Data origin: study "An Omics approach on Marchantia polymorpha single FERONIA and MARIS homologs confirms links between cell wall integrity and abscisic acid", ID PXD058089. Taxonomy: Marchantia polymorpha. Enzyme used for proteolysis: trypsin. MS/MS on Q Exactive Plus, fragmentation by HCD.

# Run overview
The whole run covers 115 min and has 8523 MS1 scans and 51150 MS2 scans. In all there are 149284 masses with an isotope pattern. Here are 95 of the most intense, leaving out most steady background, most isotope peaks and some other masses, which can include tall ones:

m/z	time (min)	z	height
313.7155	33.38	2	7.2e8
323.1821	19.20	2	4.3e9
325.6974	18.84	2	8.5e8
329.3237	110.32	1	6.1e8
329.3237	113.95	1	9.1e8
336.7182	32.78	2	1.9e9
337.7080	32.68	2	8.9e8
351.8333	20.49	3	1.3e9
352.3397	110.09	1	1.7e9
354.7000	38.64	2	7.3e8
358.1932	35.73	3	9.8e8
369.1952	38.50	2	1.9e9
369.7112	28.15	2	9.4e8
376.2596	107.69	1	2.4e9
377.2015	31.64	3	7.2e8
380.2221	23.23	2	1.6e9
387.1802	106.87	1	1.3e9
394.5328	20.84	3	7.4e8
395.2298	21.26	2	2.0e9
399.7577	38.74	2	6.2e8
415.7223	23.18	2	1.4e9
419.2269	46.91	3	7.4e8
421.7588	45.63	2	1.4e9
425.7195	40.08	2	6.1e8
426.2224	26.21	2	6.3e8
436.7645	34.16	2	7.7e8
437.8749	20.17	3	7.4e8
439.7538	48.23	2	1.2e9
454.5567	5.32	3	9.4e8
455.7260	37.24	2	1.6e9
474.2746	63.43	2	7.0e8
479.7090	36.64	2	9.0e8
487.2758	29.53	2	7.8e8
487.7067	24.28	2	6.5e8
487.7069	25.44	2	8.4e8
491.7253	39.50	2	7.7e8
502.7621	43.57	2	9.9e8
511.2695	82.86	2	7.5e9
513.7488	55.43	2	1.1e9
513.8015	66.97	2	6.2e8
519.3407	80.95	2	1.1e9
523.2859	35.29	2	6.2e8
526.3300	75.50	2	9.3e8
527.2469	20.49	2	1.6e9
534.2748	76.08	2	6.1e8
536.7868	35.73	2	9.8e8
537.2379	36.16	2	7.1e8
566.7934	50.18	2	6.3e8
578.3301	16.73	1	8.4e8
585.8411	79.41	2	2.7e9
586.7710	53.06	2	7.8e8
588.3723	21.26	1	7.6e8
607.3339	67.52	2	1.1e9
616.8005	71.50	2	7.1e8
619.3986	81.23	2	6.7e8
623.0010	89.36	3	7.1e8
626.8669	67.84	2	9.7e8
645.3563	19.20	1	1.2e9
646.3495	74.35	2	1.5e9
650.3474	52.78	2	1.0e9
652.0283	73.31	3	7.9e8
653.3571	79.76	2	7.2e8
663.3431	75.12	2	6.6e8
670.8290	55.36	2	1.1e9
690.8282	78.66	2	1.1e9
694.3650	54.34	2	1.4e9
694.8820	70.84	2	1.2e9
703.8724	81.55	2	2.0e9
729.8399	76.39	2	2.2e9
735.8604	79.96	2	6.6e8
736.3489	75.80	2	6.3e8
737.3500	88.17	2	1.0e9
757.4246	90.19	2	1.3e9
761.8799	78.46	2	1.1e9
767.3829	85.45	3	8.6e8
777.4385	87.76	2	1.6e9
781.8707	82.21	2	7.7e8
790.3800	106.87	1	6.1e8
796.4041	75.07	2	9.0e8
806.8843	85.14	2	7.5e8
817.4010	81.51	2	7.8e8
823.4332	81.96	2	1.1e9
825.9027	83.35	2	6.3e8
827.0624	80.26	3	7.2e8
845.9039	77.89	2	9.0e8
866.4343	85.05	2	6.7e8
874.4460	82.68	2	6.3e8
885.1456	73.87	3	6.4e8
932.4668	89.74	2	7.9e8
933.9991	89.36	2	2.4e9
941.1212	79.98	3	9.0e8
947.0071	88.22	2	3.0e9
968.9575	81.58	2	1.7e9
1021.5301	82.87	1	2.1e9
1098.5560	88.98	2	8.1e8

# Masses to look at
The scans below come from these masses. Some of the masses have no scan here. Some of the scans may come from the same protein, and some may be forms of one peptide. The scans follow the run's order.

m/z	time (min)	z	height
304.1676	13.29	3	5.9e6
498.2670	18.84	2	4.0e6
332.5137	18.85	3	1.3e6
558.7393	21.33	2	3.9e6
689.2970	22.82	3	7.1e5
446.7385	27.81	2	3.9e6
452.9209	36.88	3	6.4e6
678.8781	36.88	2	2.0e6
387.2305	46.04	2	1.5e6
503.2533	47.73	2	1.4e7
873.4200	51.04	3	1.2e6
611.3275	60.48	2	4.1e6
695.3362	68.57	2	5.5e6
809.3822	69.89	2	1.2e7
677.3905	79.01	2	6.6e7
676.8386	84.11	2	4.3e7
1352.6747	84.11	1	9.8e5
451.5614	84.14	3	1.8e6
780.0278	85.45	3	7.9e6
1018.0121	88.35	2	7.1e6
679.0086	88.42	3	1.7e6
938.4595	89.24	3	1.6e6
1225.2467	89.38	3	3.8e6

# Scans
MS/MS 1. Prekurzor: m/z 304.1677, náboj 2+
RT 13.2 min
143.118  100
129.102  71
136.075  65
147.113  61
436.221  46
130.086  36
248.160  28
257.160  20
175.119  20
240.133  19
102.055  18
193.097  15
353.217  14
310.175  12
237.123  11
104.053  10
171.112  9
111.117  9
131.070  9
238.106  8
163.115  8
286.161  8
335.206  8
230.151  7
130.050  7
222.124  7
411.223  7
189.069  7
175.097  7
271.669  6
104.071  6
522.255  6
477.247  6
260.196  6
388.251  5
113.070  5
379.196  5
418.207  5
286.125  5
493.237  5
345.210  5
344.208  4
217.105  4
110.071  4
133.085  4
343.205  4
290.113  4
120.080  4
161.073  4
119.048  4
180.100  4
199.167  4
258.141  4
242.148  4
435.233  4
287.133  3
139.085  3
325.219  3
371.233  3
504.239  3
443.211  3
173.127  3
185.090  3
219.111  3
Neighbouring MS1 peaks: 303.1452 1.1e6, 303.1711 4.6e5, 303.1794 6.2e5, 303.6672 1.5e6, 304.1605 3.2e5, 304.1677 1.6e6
Match: none found

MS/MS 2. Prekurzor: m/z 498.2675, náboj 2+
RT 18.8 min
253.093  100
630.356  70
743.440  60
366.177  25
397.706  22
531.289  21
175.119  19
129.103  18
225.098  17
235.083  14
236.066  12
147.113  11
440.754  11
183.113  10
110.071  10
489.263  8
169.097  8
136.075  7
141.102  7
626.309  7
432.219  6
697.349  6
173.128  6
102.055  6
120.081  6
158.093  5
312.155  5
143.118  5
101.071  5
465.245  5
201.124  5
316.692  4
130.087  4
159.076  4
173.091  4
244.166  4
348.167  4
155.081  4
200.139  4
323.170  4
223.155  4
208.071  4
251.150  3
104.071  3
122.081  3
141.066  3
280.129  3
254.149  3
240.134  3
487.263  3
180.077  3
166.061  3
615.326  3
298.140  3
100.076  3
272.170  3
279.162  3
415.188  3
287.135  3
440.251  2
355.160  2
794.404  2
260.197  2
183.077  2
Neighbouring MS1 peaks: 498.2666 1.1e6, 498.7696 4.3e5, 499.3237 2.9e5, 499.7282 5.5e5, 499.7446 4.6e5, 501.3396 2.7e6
Match: DHIVVQER, probability 99%
Source protein: Prolyl endopeptidase (AXG93_1175s1110, A0A176VP96)
Peak assignments: y1 +R = 175.119; y3 +QE = 432.219; y4 +V = 531.289; y5 +V = 630.356; y6 +I = 743.440; y7 2+ +H = 440.754; b2 +DH = 253.093; b3 +I = 366.177; b4 +V = 465.245; y1-NH3 = 158.093; y2-NH3 = 287.135; b2-H2O = 235.083; b3-H2O = 348.167; a2 = 225.098; precursor-H2O 2+ = 489.263; internal HI-CO = 223.155; internal HI = 251.150; imm. Q = 101.071; imm. E = 102.055; imm. H = 110.071

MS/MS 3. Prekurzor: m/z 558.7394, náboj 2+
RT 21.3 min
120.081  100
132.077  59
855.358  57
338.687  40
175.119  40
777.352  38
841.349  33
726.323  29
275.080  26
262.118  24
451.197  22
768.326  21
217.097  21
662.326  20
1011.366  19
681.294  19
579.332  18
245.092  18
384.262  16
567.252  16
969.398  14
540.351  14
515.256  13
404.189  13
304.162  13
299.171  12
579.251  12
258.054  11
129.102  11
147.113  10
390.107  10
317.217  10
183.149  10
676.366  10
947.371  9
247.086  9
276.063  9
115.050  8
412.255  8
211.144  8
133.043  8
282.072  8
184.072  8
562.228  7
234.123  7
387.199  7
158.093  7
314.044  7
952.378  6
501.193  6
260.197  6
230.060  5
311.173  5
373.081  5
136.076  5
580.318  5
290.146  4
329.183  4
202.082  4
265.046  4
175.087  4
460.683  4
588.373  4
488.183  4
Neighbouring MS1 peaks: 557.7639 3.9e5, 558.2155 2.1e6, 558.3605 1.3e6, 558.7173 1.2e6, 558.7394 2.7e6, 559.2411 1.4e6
Match: FNSSNYNDR, probability 99%
Source protein: Uncharacterized protein (AXG93_4573s1000, A0A176WL42)
Peak assignments: y1 +R = 175.119; y2 +D = 290.146; y3 +N = 404.189; y4 +Y = 567.252; y5 +N = 681.294; y6 +S = 768.326; y7 +S = 855.358; y8 +N = 969.398; b2 +FN = 262.118; y1-NH3 = 158.093; y8-NH3 = 952.378; b2-NH3 = 245.092; a2 = 234.123; imm. F = 120.081; imm. Y = 136.076
Further peaks fit a co-eluting peptide: NC[+57.0215]DFQM[+15.9949]ER [z=2] - b2 = 275.080; y2 = 304.162; b3 = 390.107; y3 = 451.197; y4 = 579.251; y5 = 726.323; y6 = 841.349

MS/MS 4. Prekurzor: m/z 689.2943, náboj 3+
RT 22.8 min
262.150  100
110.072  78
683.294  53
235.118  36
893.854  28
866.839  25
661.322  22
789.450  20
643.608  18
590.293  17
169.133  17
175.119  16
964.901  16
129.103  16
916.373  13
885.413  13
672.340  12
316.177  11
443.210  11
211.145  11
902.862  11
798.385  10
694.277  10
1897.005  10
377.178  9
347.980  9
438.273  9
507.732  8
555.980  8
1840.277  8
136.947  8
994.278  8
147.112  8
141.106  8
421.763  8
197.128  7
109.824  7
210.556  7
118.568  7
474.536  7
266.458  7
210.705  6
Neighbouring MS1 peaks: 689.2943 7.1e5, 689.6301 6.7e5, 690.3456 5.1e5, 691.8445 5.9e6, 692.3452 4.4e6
Match: HPVEEEESDESHANVDSR, probability 99%
Source protein: MalT-like TPR region domain-containing protein (AXG93_1660s1420, A0A176VSH3)
Peak assignments: y1 +R = 175.119; y2 +S = 262.150; y3 +D = 377.178; y5 +NV = 590.293; y6 +A = 661.322; y7 +H = 798.385; y8 +S = 885.413; y8 2+ = 443.210; y9 2+ +E = 507.732; y15 2+ = 866.839; y16 2+ +V = 916.373; y17 2+ +P = 964.901; y17 3+ = 643.608; b2 +HP = 235.118; b16 2+ = 902.862; b3-H2O = 316.177; b12-H2O 2+ = 694.277; b16-H2O 2+ = 893.854; precursor-H2O 3+ = 683.294; internal PV-CO = 169.133; internal PV = 197.128; imm. H = 110.072

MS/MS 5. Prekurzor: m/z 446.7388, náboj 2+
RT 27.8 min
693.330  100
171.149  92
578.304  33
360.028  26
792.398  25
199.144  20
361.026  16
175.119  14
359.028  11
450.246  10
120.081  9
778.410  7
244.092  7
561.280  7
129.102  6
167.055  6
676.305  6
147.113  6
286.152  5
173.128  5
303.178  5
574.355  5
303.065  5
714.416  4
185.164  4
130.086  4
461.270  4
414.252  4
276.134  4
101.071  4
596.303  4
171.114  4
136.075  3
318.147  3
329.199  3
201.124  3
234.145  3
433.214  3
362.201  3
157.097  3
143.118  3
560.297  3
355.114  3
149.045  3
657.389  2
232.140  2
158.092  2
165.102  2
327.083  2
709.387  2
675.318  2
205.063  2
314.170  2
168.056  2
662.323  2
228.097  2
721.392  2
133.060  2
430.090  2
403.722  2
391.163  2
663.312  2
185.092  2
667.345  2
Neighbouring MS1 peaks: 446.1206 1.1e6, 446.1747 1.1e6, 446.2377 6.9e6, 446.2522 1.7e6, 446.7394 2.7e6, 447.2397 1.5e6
Match: unidentified
Part of the spectrum fits: VVDQFQR [z=2] - y1 = 175.119; b2 = 199.144; y2 = 303.178; b3 = 314.170; y3 = 450.246; y4 = 578.304; y5 = 693.330; y6 = 792.398

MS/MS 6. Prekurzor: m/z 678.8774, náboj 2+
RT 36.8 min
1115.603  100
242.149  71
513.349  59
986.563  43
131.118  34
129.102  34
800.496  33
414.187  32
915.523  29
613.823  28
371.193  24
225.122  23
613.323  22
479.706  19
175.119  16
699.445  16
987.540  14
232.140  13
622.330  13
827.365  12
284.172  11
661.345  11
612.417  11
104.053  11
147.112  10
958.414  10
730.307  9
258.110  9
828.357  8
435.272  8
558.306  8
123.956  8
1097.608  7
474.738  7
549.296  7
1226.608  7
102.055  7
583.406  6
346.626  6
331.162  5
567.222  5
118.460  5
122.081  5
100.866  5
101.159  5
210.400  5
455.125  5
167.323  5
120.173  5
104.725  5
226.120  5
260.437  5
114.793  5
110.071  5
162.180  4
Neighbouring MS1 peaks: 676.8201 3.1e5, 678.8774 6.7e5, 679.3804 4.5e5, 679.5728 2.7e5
Match: IQEADTSVPLRK, probability 99%
Source protein: Prolyl endopeptidase (AXG93_1175s1110, A0A176VP96)
Peak assignments: y1 +K = 147.112; y4 +PLR = 513.349; y5 +V = 612.417; y6 +S = 699.445; y7 +T = 800.496; y8 +D = 915.523; y9 +A = 986.563; y10 +E = 1115.603; y10 2+ = 558.306; y11 2+ +Q = 622.330; b2 +IQ = 242.149; b3 +E = 371.193; y1-H2O = 129.102; y10-H2O 2+ = 549.296; y11-H2O 2+ = 613.323; y11-NH3 2+ = 613.823; b2-NH3 = 225.122; internal QE = 258.110; imm. E = 102.055

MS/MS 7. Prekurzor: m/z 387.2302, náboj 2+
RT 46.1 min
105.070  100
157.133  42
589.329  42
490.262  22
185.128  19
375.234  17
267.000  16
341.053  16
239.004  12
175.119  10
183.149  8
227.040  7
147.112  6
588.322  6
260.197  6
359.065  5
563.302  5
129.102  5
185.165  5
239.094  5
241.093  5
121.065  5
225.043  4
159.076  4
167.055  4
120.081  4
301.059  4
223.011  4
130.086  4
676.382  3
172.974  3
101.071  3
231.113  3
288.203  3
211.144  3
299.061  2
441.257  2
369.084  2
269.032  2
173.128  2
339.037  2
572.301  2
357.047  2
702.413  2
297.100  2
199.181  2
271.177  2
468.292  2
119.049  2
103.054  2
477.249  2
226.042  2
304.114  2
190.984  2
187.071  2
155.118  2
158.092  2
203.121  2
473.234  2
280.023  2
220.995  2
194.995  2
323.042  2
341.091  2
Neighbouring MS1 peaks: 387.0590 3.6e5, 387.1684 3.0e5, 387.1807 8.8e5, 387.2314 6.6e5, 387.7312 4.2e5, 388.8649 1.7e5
Match: ALVDSLR, probability 99%
Source protein: Ribosomal protein L18 (AXG93_2752s1570, A0A176VV22)
Peak assignments: y1 +R = 175.119; y2 +L = 288.203; y3 +S = 375.234; y4 +D = 490.262; y5 +V = 589.329; y6 +L = 702.413; b2 +AL = 185.128; y1-NH3 = 158.092; y2-NH3 = 271.177; y4-NH3 = 473.234; y5-NH3 = 572.301; a2 = 157.133

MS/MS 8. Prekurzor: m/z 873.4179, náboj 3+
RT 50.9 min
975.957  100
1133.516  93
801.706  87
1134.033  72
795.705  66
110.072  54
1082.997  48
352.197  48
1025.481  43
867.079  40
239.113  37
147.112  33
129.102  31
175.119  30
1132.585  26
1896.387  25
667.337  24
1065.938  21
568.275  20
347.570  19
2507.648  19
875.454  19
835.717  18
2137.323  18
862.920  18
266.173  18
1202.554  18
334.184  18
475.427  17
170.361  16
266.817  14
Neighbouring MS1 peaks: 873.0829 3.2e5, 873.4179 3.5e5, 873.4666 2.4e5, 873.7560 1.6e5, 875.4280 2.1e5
Match: LTHTDVPEEDRYGNATVVENTEK selected as M+1, probability 90%
Source protein: Activator of Hsp90 ATPase AHSA1-like N-terminal domain-containing protein (AXG93_4022s1090, A0A176VZB0)
Peak assignments: y1 +K = 147.112; y15 2+ = 862.920; y17 2+ +PE = 975.957; y18 2+ +V = 1025.481; y19 2+ +D = 1082.997; y20 2+ +T = 1133.516; y21 3+ +H = 801.706; b3 +LTH = 352.197; b5 +TD = 568.275; b6 +V = 667.337; y1-H2O = 129.102; b3-H2O = 334.184; precursor-H2O 3+ = 867.079; internal TH = 239.113; imm. H = 110.072

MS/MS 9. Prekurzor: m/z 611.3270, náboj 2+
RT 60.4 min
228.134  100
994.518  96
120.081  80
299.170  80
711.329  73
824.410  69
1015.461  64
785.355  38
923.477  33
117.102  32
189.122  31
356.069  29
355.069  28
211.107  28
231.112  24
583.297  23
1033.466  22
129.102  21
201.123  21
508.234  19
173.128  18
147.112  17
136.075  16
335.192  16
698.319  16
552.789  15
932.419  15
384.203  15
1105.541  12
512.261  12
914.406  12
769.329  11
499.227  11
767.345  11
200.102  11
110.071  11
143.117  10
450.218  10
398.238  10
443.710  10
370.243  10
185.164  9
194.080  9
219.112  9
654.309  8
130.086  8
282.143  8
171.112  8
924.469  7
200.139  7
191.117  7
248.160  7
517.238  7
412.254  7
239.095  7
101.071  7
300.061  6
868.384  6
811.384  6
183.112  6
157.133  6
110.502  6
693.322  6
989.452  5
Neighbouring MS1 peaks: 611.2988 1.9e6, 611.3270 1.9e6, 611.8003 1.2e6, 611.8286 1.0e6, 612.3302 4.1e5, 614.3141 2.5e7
Match: VQAVLGGFDSTK, probability 99%
Source protein: Prolyl endopeptidase (AXG93_1175s1110, A0A176VP96)
Peak assignments: y1 +K = 147.112; y2 +T = 248.160; y3 +S = 335.192; y4 +D = 450.218; y6 +GF = 654.309; y7 +G = 711.329; y8 +L = 824.410; y9 +V = 923.477; y10 +A = 994.518; b2 +VQ = 228.134; b3 +A = 299.170; b4 +V = 398.238; y1-H2O = 129.102; y1-NH3 = 130.086; y7-H2O = 693.322; y11-NH3 = 1105.541; y11-H2O 2+ = 552.789; b2-NH3 = 211.107; b3-NH3 = 282.143; a2 = 200.139; a4 = 370.243; internal AV-CO = 143.117; internal AV = 171.112; internal QA = 200.102; internal QAVL = 412.254; imm. Q = 101.071; imm. F = 120.081
Further peaks fit a co-eluting peptide: FVHGAADSFTVA [z=2] - y2 = 189.122; b3 = 384.203; b5 = 512.261; b6 = 583.297; b7 = 698.319; b8 = 785.355; b9 = 932.419; b10 = 1033.466

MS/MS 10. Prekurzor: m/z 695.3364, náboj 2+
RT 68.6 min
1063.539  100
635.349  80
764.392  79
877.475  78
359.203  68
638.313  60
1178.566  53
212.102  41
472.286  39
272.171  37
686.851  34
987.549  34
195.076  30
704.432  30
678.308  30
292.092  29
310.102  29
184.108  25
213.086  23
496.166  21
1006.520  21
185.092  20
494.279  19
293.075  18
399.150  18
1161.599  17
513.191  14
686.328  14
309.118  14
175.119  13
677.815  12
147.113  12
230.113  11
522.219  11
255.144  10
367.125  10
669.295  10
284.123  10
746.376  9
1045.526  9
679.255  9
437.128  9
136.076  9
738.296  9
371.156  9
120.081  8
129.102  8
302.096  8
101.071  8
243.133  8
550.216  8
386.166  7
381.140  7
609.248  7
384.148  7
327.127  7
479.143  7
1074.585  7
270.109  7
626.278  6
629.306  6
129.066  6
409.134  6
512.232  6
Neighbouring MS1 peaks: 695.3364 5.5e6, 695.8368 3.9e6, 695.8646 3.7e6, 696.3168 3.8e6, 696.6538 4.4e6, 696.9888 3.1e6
Match: NPDGELEYLSPR, probability 99%
Source protein: Prolyl endopeptidase (AXG93_1175s1110, A0A176VP96)
Peak assignments: y1 +R = 175.119; y2 +P = 272.171; y3 +S = 359.203; y4 +L = 472.286; y5 +Y = 635.349; y6 +E = 764.392; y7 +L = 877.475; y8 +E = 1006.520; y9 +G = 1063.539; y10 +D = 1178.566; y11 2+ +P = 638.313; b2 +NP = 212.102; b3 +D = 327.127; b4 +G = 384.148; b5 +E = 513.191; b6 +L = 626.278; y2-NH3 = 255.144; y6-H2O = 746.376; y9-H2O = 1045.526; y11-H2O 2+ = 629.306; b2-NH3 = 195.076; b3-H2O = 309.118; b3-NH3 = 310.102; b4-NH3 = 367.125; b5-NH3 = 496.166; b6-NH3 = 609.248; b7-NH3 = 738.296; a2 = 184.108; precursor-H2O 2+ = 686.328; internal SP = 185.092; internal PD = 213.086; internal EL = 243.133; internal PDG = 270.109; internal DGE = 302.096; internal PDGE = 399.150; internal PDGEL = 512.232; imm. Y = 136.076

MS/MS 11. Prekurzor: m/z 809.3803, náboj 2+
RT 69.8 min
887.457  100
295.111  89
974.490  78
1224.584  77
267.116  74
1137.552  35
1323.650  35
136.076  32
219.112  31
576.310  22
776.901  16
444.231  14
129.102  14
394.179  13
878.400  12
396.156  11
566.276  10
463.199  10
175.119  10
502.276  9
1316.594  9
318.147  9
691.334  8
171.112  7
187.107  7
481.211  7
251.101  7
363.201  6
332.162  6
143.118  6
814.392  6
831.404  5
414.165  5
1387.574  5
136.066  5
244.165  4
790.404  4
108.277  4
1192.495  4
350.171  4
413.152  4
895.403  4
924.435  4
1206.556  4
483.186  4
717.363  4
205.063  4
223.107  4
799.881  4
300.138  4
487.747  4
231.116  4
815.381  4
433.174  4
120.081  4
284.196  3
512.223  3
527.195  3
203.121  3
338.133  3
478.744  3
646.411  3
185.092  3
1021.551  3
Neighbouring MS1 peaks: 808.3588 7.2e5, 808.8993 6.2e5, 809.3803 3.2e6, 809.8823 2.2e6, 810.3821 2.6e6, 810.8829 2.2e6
Match: YMVSYSPVDNVTSR, probability 99%
Source protein: Prolyl endopeptidase (AXG93_1175s1110, A0A176VP96)
Peak assignments: y1 +R = 175.119; y3 +TS = 363.201; y5 +NV = 576.310; y6 +D = 691.334; y7 +V = 790.404; y8 +P = 887.457; y8 2+ = 444.231; y9 +S = 974.490; y9 2+ = 487.747; y10 +Y = 1137.552; y11 +S = 1224.584; y12 +V = 1323.650; b2 +YM = 295.111; b3 +V = 394.179; b4 +S = 481.211; y9-H2O 2+ = 478.744; b4-H2O = 463.199; a2 = 267.116; internal SP = 185.092; internal VS = 187.107; internal MV-CO = 203.121; internal SY-CO = 223.107; internal MV = 231.116; internal SY = 251.101; internal MVS-H2O = 300.138; internal MVS = 318.147; internal VSY-H2O = 332.162; internal SYS = 338.133; internal VSY = 350.171; imm. Y = 136.076

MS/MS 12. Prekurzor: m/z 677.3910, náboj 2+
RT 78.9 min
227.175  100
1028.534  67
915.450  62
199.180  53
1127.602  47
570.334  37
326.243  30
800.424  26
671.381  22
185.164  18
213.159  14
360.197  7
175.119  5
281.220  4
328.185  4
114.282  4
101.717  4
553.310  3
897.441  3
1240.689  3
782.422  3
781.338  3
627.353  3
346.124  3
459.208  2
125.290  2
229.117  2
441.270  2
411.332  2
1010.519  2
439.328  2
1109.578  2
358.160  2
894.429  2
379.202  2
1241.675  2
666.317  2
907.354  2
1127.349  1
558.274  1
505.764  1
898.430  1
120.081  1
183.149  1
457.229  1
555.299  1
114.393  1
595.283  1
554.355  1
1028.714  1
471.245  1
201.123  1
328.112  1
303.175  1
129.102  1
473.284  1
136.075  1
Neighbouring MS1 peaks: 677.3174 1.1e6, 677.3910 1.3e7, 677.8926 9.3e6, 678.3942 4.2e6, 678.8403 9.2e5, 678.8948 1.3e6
Match: ILVLDETPIGQR, probability 99%
Source protein: Activator of Hsp90 ATPase AHSA1-like N-terminal domain-containing protein (AXG93_4022s1090, A0A176VZB0)
Peak assignments: y1 +R = 175.119; y2 +Q = 303.175; y3 +G = 360.197; y4 +I = 473.284; y5 +P = 570.334; y6 +T = 671.381; y7 +E = 800.424; y8 +D = 915.450; y9 +L = 1028.534; y10 +V = 1127.602; y11 +L = 1240.689; b2 +IL = 227.175; b3 +V = 326.243; b4 +L = 439.328; b5 +D = 554.355; y5-NH3 = 553.310; y8-H2O = 897.441; y8-NH3 = 898.430; y9-H2O = 1010.519; y9-H2O 2+ = 505.764; y10-H2O 2+ = 555.299; a2 = 199.180; a4 = 411.332; internal LV-CO = 185.164; internal LD-CO = 201.123; internal LV = 213.159; internal LD = 229.117; internal DET-H2O = 328.112; internal VLD = 328.185; internal DET = 346.124; internal LDE = 358.160; internal LVLD = 441.270; internal VLDE = 457.229; internal LDET = 459.208

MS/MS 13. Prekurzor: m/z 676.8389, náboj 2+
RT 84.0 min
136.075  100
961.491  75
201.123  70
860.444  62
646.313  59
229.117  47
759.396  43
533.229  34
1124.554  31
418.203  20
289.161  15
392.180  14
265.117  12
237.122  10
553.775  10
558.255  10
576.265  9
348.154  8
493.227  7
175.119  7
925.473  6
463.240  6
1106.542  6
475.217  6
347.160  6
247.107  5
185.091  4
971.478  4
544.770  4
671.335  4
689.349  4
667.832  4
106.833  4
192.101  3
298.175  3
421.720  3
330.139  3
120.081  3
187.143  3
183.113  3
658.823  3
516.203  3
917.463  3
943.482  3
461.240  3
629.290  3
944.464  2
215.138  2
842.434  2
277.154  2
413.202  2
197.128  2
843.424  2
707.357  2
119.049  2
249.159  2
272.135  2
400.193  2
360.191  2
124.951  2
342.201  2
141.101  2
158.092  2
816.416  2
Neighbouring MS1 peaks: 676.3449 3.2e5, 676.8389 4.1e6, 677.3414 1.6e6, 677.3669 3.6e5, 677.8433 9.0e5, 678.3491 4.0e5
Match: DLYTTLLDENR, probability 99%
Source protein: Activator of Hsp90 ATPase AHSA1-like N-terminal domain-containing protein (AXG93_4022s1090, A0A176VZB0)
Peak assignments: y1 +R = 175.119; y2 +N = 289.161; y3 +E = 418.203; y4 +D = 533.229; y5 +L = 646.313; y6 +L = 759.396; y7 +T = 860.444; y8 +T = 961.491; y9 +Y = 1124.554; b2 +DL = 229.117; b3 +Y = 392.180; b4 +T = 493.227; b6 +TL = 707.357; y1-NH3 = 158.092; y2-NH3 = 272.135; y3-H2O = 400.193; y4-NH3 = 516.203; y5-NH3 = 629.290; y7-H2O = 842.434; y7-NH3 = 843.424; y7-H2O 2+ = 421.720; y8-H2O = 943.482; y8-NH3 = 944.464; y9-H2O = 1106.542; y9-H2O 2+ = 553.775; b4-H2O = 475.217; b5-H2O = 576.265; b6-H2O = 689.349; b8-H2O = 917.463; a2 = 201.123; precursor-H2O 2+ = 667.832; internal TL-CO = 187.143; internal TL-H2O = 197.128; internal TL = 215.138; internal YT-CO = 237.122; internal YT-H2O = 247.107; internal LY-CO = 249.159; internal YT = 265.117; internal LY = 277.154; internal LLD = 342.201; imm. Y = 136.075

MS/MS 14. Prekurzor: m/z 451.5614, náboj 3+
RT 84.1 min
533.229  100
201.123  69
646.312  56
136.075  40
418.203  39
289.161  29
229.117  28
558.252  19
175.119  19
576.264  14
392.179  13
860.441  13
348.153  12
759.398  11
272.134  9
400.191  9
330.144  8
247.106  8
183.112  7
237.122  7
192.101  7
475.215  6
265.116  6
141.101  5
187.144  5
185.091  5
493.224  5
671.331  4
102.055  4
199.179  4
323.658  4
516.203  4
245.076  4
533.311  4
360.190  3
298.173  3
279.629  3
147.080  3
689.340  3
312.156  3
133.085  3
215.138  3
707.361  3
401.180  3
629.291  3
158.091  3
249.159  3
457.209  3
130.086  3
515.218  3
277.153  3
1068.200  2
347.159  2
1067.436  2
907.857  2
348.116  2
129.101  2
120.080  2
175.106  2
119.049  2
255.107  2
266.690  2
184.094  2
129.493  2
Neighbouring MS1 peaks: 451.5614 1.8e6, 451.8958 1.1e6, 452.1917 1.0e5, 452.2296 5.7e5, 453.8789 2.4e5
The same neutral mass as scan 13, at another charge and at about the same time. The peaks in common include that scan's b6, y1, y2, y3, y4, y5, y6 and y7.
Match: DLYTTLLDENR, probability 99%
Source protein: Activator of Hsp90 ATPase AHSA1-like N-terminal domain-containing protein (AXG93_4022s1090, A0A176VZB0)
Peak assignments: y1 +R = 175.119; y2 +N = 289.161; y3 +E = 418.203; y4 +D = 533.229; y5 +L = 646.312; y5 2+ = 323.658; y6 +L = 759.398; y7 +T = 860.441; b2 +DL = 229.117; b3 +Y = 392.179; b4 +T = 493.224; b6 +TL = 707.361; y1-NH3 = 158.091; y2-NH3 = 272.134; y3-H2O = 400.191; y3-NH3 = 401.180; y4-H2O = 515.218; y4-NH3 = 516.203; y5-NH3 = 629.291; b4-H2O = 475.215; b5-H2O = 576.264; b6-H2O = 689.340; a2 = 201.123; internal TL-CO = 187.144; internal TL = 215.138; internal YT-CO = 237.122; internal DE = 245.076; internal YT-H2O = 247.106; internal LY-CO = 249.159; internal YT = 265.116; internal LY = 277.153; imm. E = 102.055; imm. Y = 136.075

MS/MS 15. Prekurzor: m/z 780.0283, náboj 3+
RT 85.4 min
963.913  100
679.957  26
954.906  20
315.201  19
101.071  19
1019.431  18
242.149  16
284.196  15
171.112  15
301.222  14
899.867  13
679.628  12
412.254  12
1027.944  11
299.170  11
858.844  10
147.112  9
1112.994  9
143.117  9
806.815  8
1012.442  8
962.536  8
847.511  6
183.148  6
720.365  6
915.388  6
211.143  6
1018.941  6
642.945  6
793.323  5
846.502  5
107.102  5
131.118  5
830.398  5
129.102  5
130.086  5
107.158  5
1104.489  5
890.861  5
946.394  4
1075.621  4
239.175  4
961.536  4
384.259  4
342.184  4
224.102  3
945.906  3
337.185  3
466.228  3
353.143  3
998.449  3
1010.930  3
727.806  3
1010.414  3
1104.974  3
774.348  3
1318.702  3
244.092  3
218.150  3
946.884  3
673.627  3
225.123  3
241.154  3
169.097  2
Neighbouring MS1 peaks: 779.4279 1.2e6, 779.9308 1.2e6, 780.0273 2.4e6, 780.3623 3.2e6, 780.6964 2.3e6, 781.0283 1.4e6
Match: unassigned

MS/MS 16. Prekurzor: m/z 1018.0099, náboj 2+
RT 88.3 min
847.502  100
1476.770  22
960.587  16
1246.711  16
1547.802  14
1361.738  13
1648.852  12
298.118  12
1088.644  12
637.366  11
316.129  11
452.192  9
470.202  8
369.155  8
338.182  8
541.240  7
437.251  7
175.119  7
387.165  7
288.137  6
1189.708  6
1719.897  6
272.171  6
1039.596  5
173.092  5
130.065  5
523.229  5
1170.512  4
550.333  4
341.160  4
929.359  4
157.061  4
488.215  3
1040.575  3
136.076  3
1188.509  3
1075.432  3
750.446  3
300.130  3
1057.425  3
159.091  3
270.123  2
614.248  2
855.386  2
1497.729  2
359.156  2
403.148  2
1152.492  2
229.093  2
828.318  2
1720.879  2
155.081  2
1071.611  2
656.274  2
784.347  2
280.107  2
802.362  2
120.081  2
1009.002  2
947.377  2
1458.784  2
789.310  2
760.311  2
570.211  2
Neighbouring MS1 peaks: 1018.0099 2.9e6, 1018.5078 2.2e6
Match: EWATADDGTQIPISLVYR, probability 99%
Source protein: Prolyl endopeptidase (AXG93_1175s1110, A0A176VP96)
Peak assignments: y1 +R = 175.119; y2 +Y = 338.182; y3 +V = 437.251; y4 +L = 550.333; y5 +S = 637.366; y6 +I = 750.446; y7 +P = 847.502; y8 +I = 960.587; y9 +Q = 1088.644; y11 +GT = 1246.711; y12 +D = 1361.738; y13 +D = 1476.770; y14 +A = 1547.802; y15 +T = 1648.852; y16 +A = 1719.897; b2 +EW = 316.129; b3 +A = 387.165; b4 +T = 488.215; b7 +ADD = 789.310; b9 +GT = 947.377; b10 +Q = 1075.432; b11 +I = 1188.509; y9-NH3 = 1071.611; b2-H2O = 298.118; b3-H2O = 369.155; b4-H2O = 470.202; b5-H2O = 541.240; b6-H2O = 656.274; b8-H2O = 828.318; b9-H2O = 929.359; b10-H2O = 1057.425; b11-H2O = 1170.512; a2 = 288.137; precursor-H2O 2+ = 1009.002; internal AT-H2O = 155.081; internal AT = 173.092; internal ATAD = 359.156; internal TADD = 403.148; imm. Y = 136.076; imm. W = 159.091

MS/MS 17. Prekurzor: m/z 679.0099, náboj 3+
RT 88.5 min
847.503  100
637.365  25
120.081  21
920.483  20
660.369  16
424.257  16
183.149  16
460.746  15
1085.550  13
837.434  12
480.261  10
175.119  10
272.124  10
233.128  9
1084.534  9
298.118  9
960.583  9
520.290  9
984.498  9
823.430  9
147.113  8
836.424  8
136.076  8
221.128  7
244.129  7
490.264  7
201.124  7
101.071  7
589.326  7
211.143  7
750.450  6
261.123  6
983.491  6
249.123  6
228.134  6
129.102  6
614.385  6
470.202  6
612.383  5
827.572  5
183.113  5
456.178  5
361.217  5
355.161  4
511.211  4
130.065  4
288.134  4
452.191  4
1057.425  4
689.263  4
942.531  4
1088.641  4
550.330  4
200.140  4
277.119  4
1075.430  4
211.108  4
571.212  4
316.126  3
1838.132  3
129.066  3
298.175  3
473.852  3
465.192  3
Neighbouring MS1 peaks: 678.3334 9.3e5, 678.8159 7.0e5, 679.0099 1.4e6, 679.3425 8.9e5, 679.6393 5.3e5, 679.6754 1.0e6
The same neutral mass as scan 16, at another charge and at about the same time. The peaks in common include scan 16's b10, y1, y4, y5, y6, y7, y8 and y9.
Match: EWATADDGTQIPISLVYR, probability 90%
Source protein: Prolyl endopeptidase (AXG93_1175s1110, A0A176VP96)
Peak assignments: y1 +R = 175.119; y4 +LVY = 550.330; y5 +S = 637.365; y6 +I = 750.450; y7 +P = 847.503; y7 2+ = 424.257; y8 +I = 960.583; y9 +Q = 1088.641; b2 +EW = 316.126; b10 = 1075.430; b2-H2O = 298.118; b4-H2O = 470.202; b10-H2O = 1057.425; a2 = 288.134; internal ATA = 244.129; internal PIS = 298.175; imm. Q = 101.071; imm. Y = 136.076

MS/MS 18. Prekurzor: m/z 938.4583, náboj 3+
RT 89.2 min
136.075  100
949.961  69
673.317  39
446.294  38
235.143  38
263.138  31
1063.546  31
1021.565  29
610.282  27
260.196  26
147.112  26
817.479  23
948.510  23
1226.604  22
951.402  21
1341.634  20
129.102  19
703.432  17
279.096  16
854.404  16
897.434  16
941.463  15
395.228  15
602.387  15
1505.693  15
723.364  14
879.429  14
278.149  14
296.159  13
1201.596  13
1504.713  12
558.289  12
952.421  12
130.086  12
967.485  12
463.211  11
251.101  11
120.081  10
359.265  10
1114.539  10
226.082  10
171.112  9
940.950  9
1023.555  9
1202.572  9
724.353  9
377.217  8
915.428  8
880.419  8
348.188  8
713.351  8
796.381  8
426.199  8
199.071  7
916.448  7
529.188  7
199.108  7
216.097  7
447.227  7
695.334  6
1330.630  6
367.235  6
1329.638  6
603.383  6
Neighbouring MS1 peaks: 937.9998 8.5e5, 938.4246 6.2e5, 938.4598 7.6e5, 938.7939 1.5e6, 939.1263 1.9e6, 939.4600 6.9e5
Match: YVYSSLTTPPTVYDYDMNTGVSVLK, probability 99%
Source protein: Prolyl endopeptidase (AXG93_1175s1110, A0A176VP96)
Peak assignments: y1 +K = 147.112; y2 +L = 260.196; y3 +V = 359.265; y4 +S = 446.294; y6 +GV = 602.387; y7 +T = 703.432; y8 +N = 817.479; y9 +M = 948.510; y10 +D = 1063.546; y11 +Y = 1226.604; y12 +D = 1341.634; y17 2+ = 949.961; b2 +YV = 263.138; b3 +Y = 426.199; b6 +SSL = 713.351; y1-H2O = 129.102; y1-NH3 = 130.086; y17-H2O 2+ = 940.950; b6-H2O = 695.334; b7-H2O = 796.381; b8-H2O = 897.434; a2 = 235.143; internal TP-CO = 171.112; internal TP = 199.108; internal NT = 216.097; internal YS = 251.101; internal TPP-H2O = 278.149; internal YD = 279.096; internal TPP = 296.159; internal PPTV = 395.228; internal PPTVY = 558.289; internal PPTVYD = 673.317; imm. Y = 136.075

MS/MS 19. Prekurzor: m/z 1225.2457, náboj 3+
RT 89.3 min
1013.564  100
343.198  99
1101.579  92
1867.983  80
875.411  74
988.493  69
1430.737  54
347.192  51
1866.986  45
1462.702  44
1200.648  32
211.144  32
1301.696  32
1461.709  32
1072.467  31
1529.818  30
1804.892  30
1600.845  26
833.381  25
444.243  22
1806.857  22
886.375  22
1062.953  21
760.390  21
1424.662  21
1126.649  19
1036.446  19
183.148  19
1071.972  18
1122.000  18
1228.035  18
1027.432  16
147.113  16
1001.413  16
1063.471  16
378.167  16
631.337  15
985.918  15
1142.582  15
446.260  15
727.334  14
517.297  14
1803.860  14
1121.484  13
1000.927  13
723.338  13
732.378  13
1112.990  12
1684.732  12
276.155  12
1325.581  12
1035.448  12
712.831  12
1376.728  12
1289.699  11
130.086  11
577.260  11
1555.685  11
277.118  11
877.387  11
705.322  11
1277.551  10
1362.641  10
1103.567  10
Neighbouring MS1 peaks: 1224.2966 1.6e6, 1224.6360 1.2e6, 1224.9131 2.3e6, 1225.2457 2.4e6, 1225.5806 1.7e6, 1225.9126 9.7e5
Match: ATPDGERPGSVEEVMESGDGAAVETVLLDENAVAEK selected as M+2, probability 99%
Source protein: Prolyl endopeptidase (AXG93_1175s1110, A0A176VP96)
Peak assignments: y1 +K = 147.113; y2 +E = 276.155; y3 +A = 347.192; y4 +V = 446.260; y5 +A = 517.297; y6 +N = 631.337; y7 +E = 760.390; y8 +D = 875.411; y9 +L = 988.493; y10 +L = 1101.579; y11 +V = 1200.648; y12 +T = 1301.696; y13 +E = 1430.737; y14 +V = 1529.818; y15 +A = 1600.845; b7 = 727.334; b13 = 1325.581; b14 +V = 1424.662; b14 2+ = 712.831; b15 +M = 1555.685; b16 +E = 1684.732; b20 2+ = 1000.927; b21 2+ +A = 1036.446; b22 2+ +A = 1071.972; b23 2+ +V = 1121.484; y1-NH3 = 130.086; b17-H2O 2+ = 877.387; b21-H2O 2+ = 1027.432; b22-H2O 2+ = 1062.953; b23-NH3 2+ = 1112.990; b25-NH3 2+ = 1228.035; b26-NH3 2+ = 1277.551; b22 2+ isotope = 1072.467

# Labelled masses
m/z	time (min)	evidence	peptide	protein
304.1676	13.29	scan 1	unknown	-
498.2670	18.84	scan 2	DHIVVQER	Prolyl endopeptidase (A0A176VP96)
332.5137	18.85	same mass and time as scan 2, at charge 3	DHIVVQER	Prolyl endopeptidase (A0A176VP96)
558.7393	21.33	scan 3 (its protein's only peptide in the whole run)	FNSSNYNDR	Uncharacterized protein (A0A176WL42) (rests on one peptide)
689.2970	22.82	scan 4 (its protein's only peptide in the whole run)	HPVEEEESDESHANVDSR	MalT-like TPR region domain-containing protein (A0A176VSH3) (rests on one peptide)
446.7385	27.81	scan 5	unknown	-
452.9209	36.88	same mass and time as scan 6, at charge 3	IQEADTSVPLRK	Prolyl endopeptidase (A0A176VP96)
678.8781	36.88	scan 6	IQEADTSVPLRK	Prolyl endopeptidase (A0A176VP96)
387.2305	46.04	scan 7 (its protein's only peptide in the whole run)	ALVDSLR	Ribosomal protein L18 (A0A176VV22) (rests on one peptide)
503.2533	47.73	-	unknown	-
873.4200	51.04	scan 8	LTHTDVPEEDRYGNATVVENTEK selected as M+1	Activator of Hsp90 ATPase AHSA1-like N-terminal domain-containing protein (A0A176VZB0)
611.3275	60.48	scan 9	VQAVLGGFDSTK	Prolyl endopeptidase (A0A176VP96)
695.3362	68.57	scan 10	NPDGELEYLSPR	Prolyl endopeptidase (A0A176VP96)
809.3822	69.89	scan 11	YMVSYSPVDNVTSR	Prolyl endopeptidase (A0A176VP96)
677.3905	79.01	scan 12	ILVLDETPIGQR	Activator of Hsp90 ATPase AHSA1-like N-terminal domain-containing protein (A0A176VZB0)
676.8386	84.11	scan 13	DLYTTLLDENR	Activator of Hsp90 ATPase AHSA1-like N-terminal domain-containing protein (A0A176VZB0)
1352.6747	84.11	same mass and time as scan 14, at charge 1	DLYTTLLDENR	Activator of Hsp90 ATPase AHSA1-like N-terminal domain-containing protein (A0A176VZB0)
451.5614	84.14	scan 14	DLYTTLLDENR	Activator of Hsp90 ATPase AHSA1-like N-terminal domain-containing protein (A0A176VZB0)
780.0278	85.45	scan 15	unknown	-
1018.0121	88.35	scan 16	EWATADDGTQIPISLVYR	Prolyl endopeptidase (A0A176VP96)
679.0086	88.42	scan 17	EWATADDGTQIPISLVYR	Prolyl endopeptidase (A0A176VP96)
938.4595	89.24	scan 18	YVYSSLTTPPTVYDYDMNTGVSVLK	Prolyl endopeptidase (A0A176VP96)
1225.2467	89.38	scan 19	ATPDGERPGSVEEVMESGDGAAVETVLLDENAVAEK selected as M+2	Prolyl endopeptidase (A0A176VP96)

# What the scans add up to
- Scans 2, 6, 9, 10, 11, 16, 17, 18 and 19: 8 peptides of Prolyl endopeptidase (AXG93_1175s1110, A0A176VP96). These scans cover residues 184-195, 217-252, 438-449, 509-516, 567-591, 593-604, 610-627 and 783-796 of its 874 residues.
- Scans 8, 12, 13 and 14: 3 peptides of Activator of Hsp90 ATPase AHSA1-like N-terminal domain-containing protein (AXG93_4022s1090, A0A176VZB0). These scans cover residues 128-139, 228-238 and 310-332 of its 350 residues.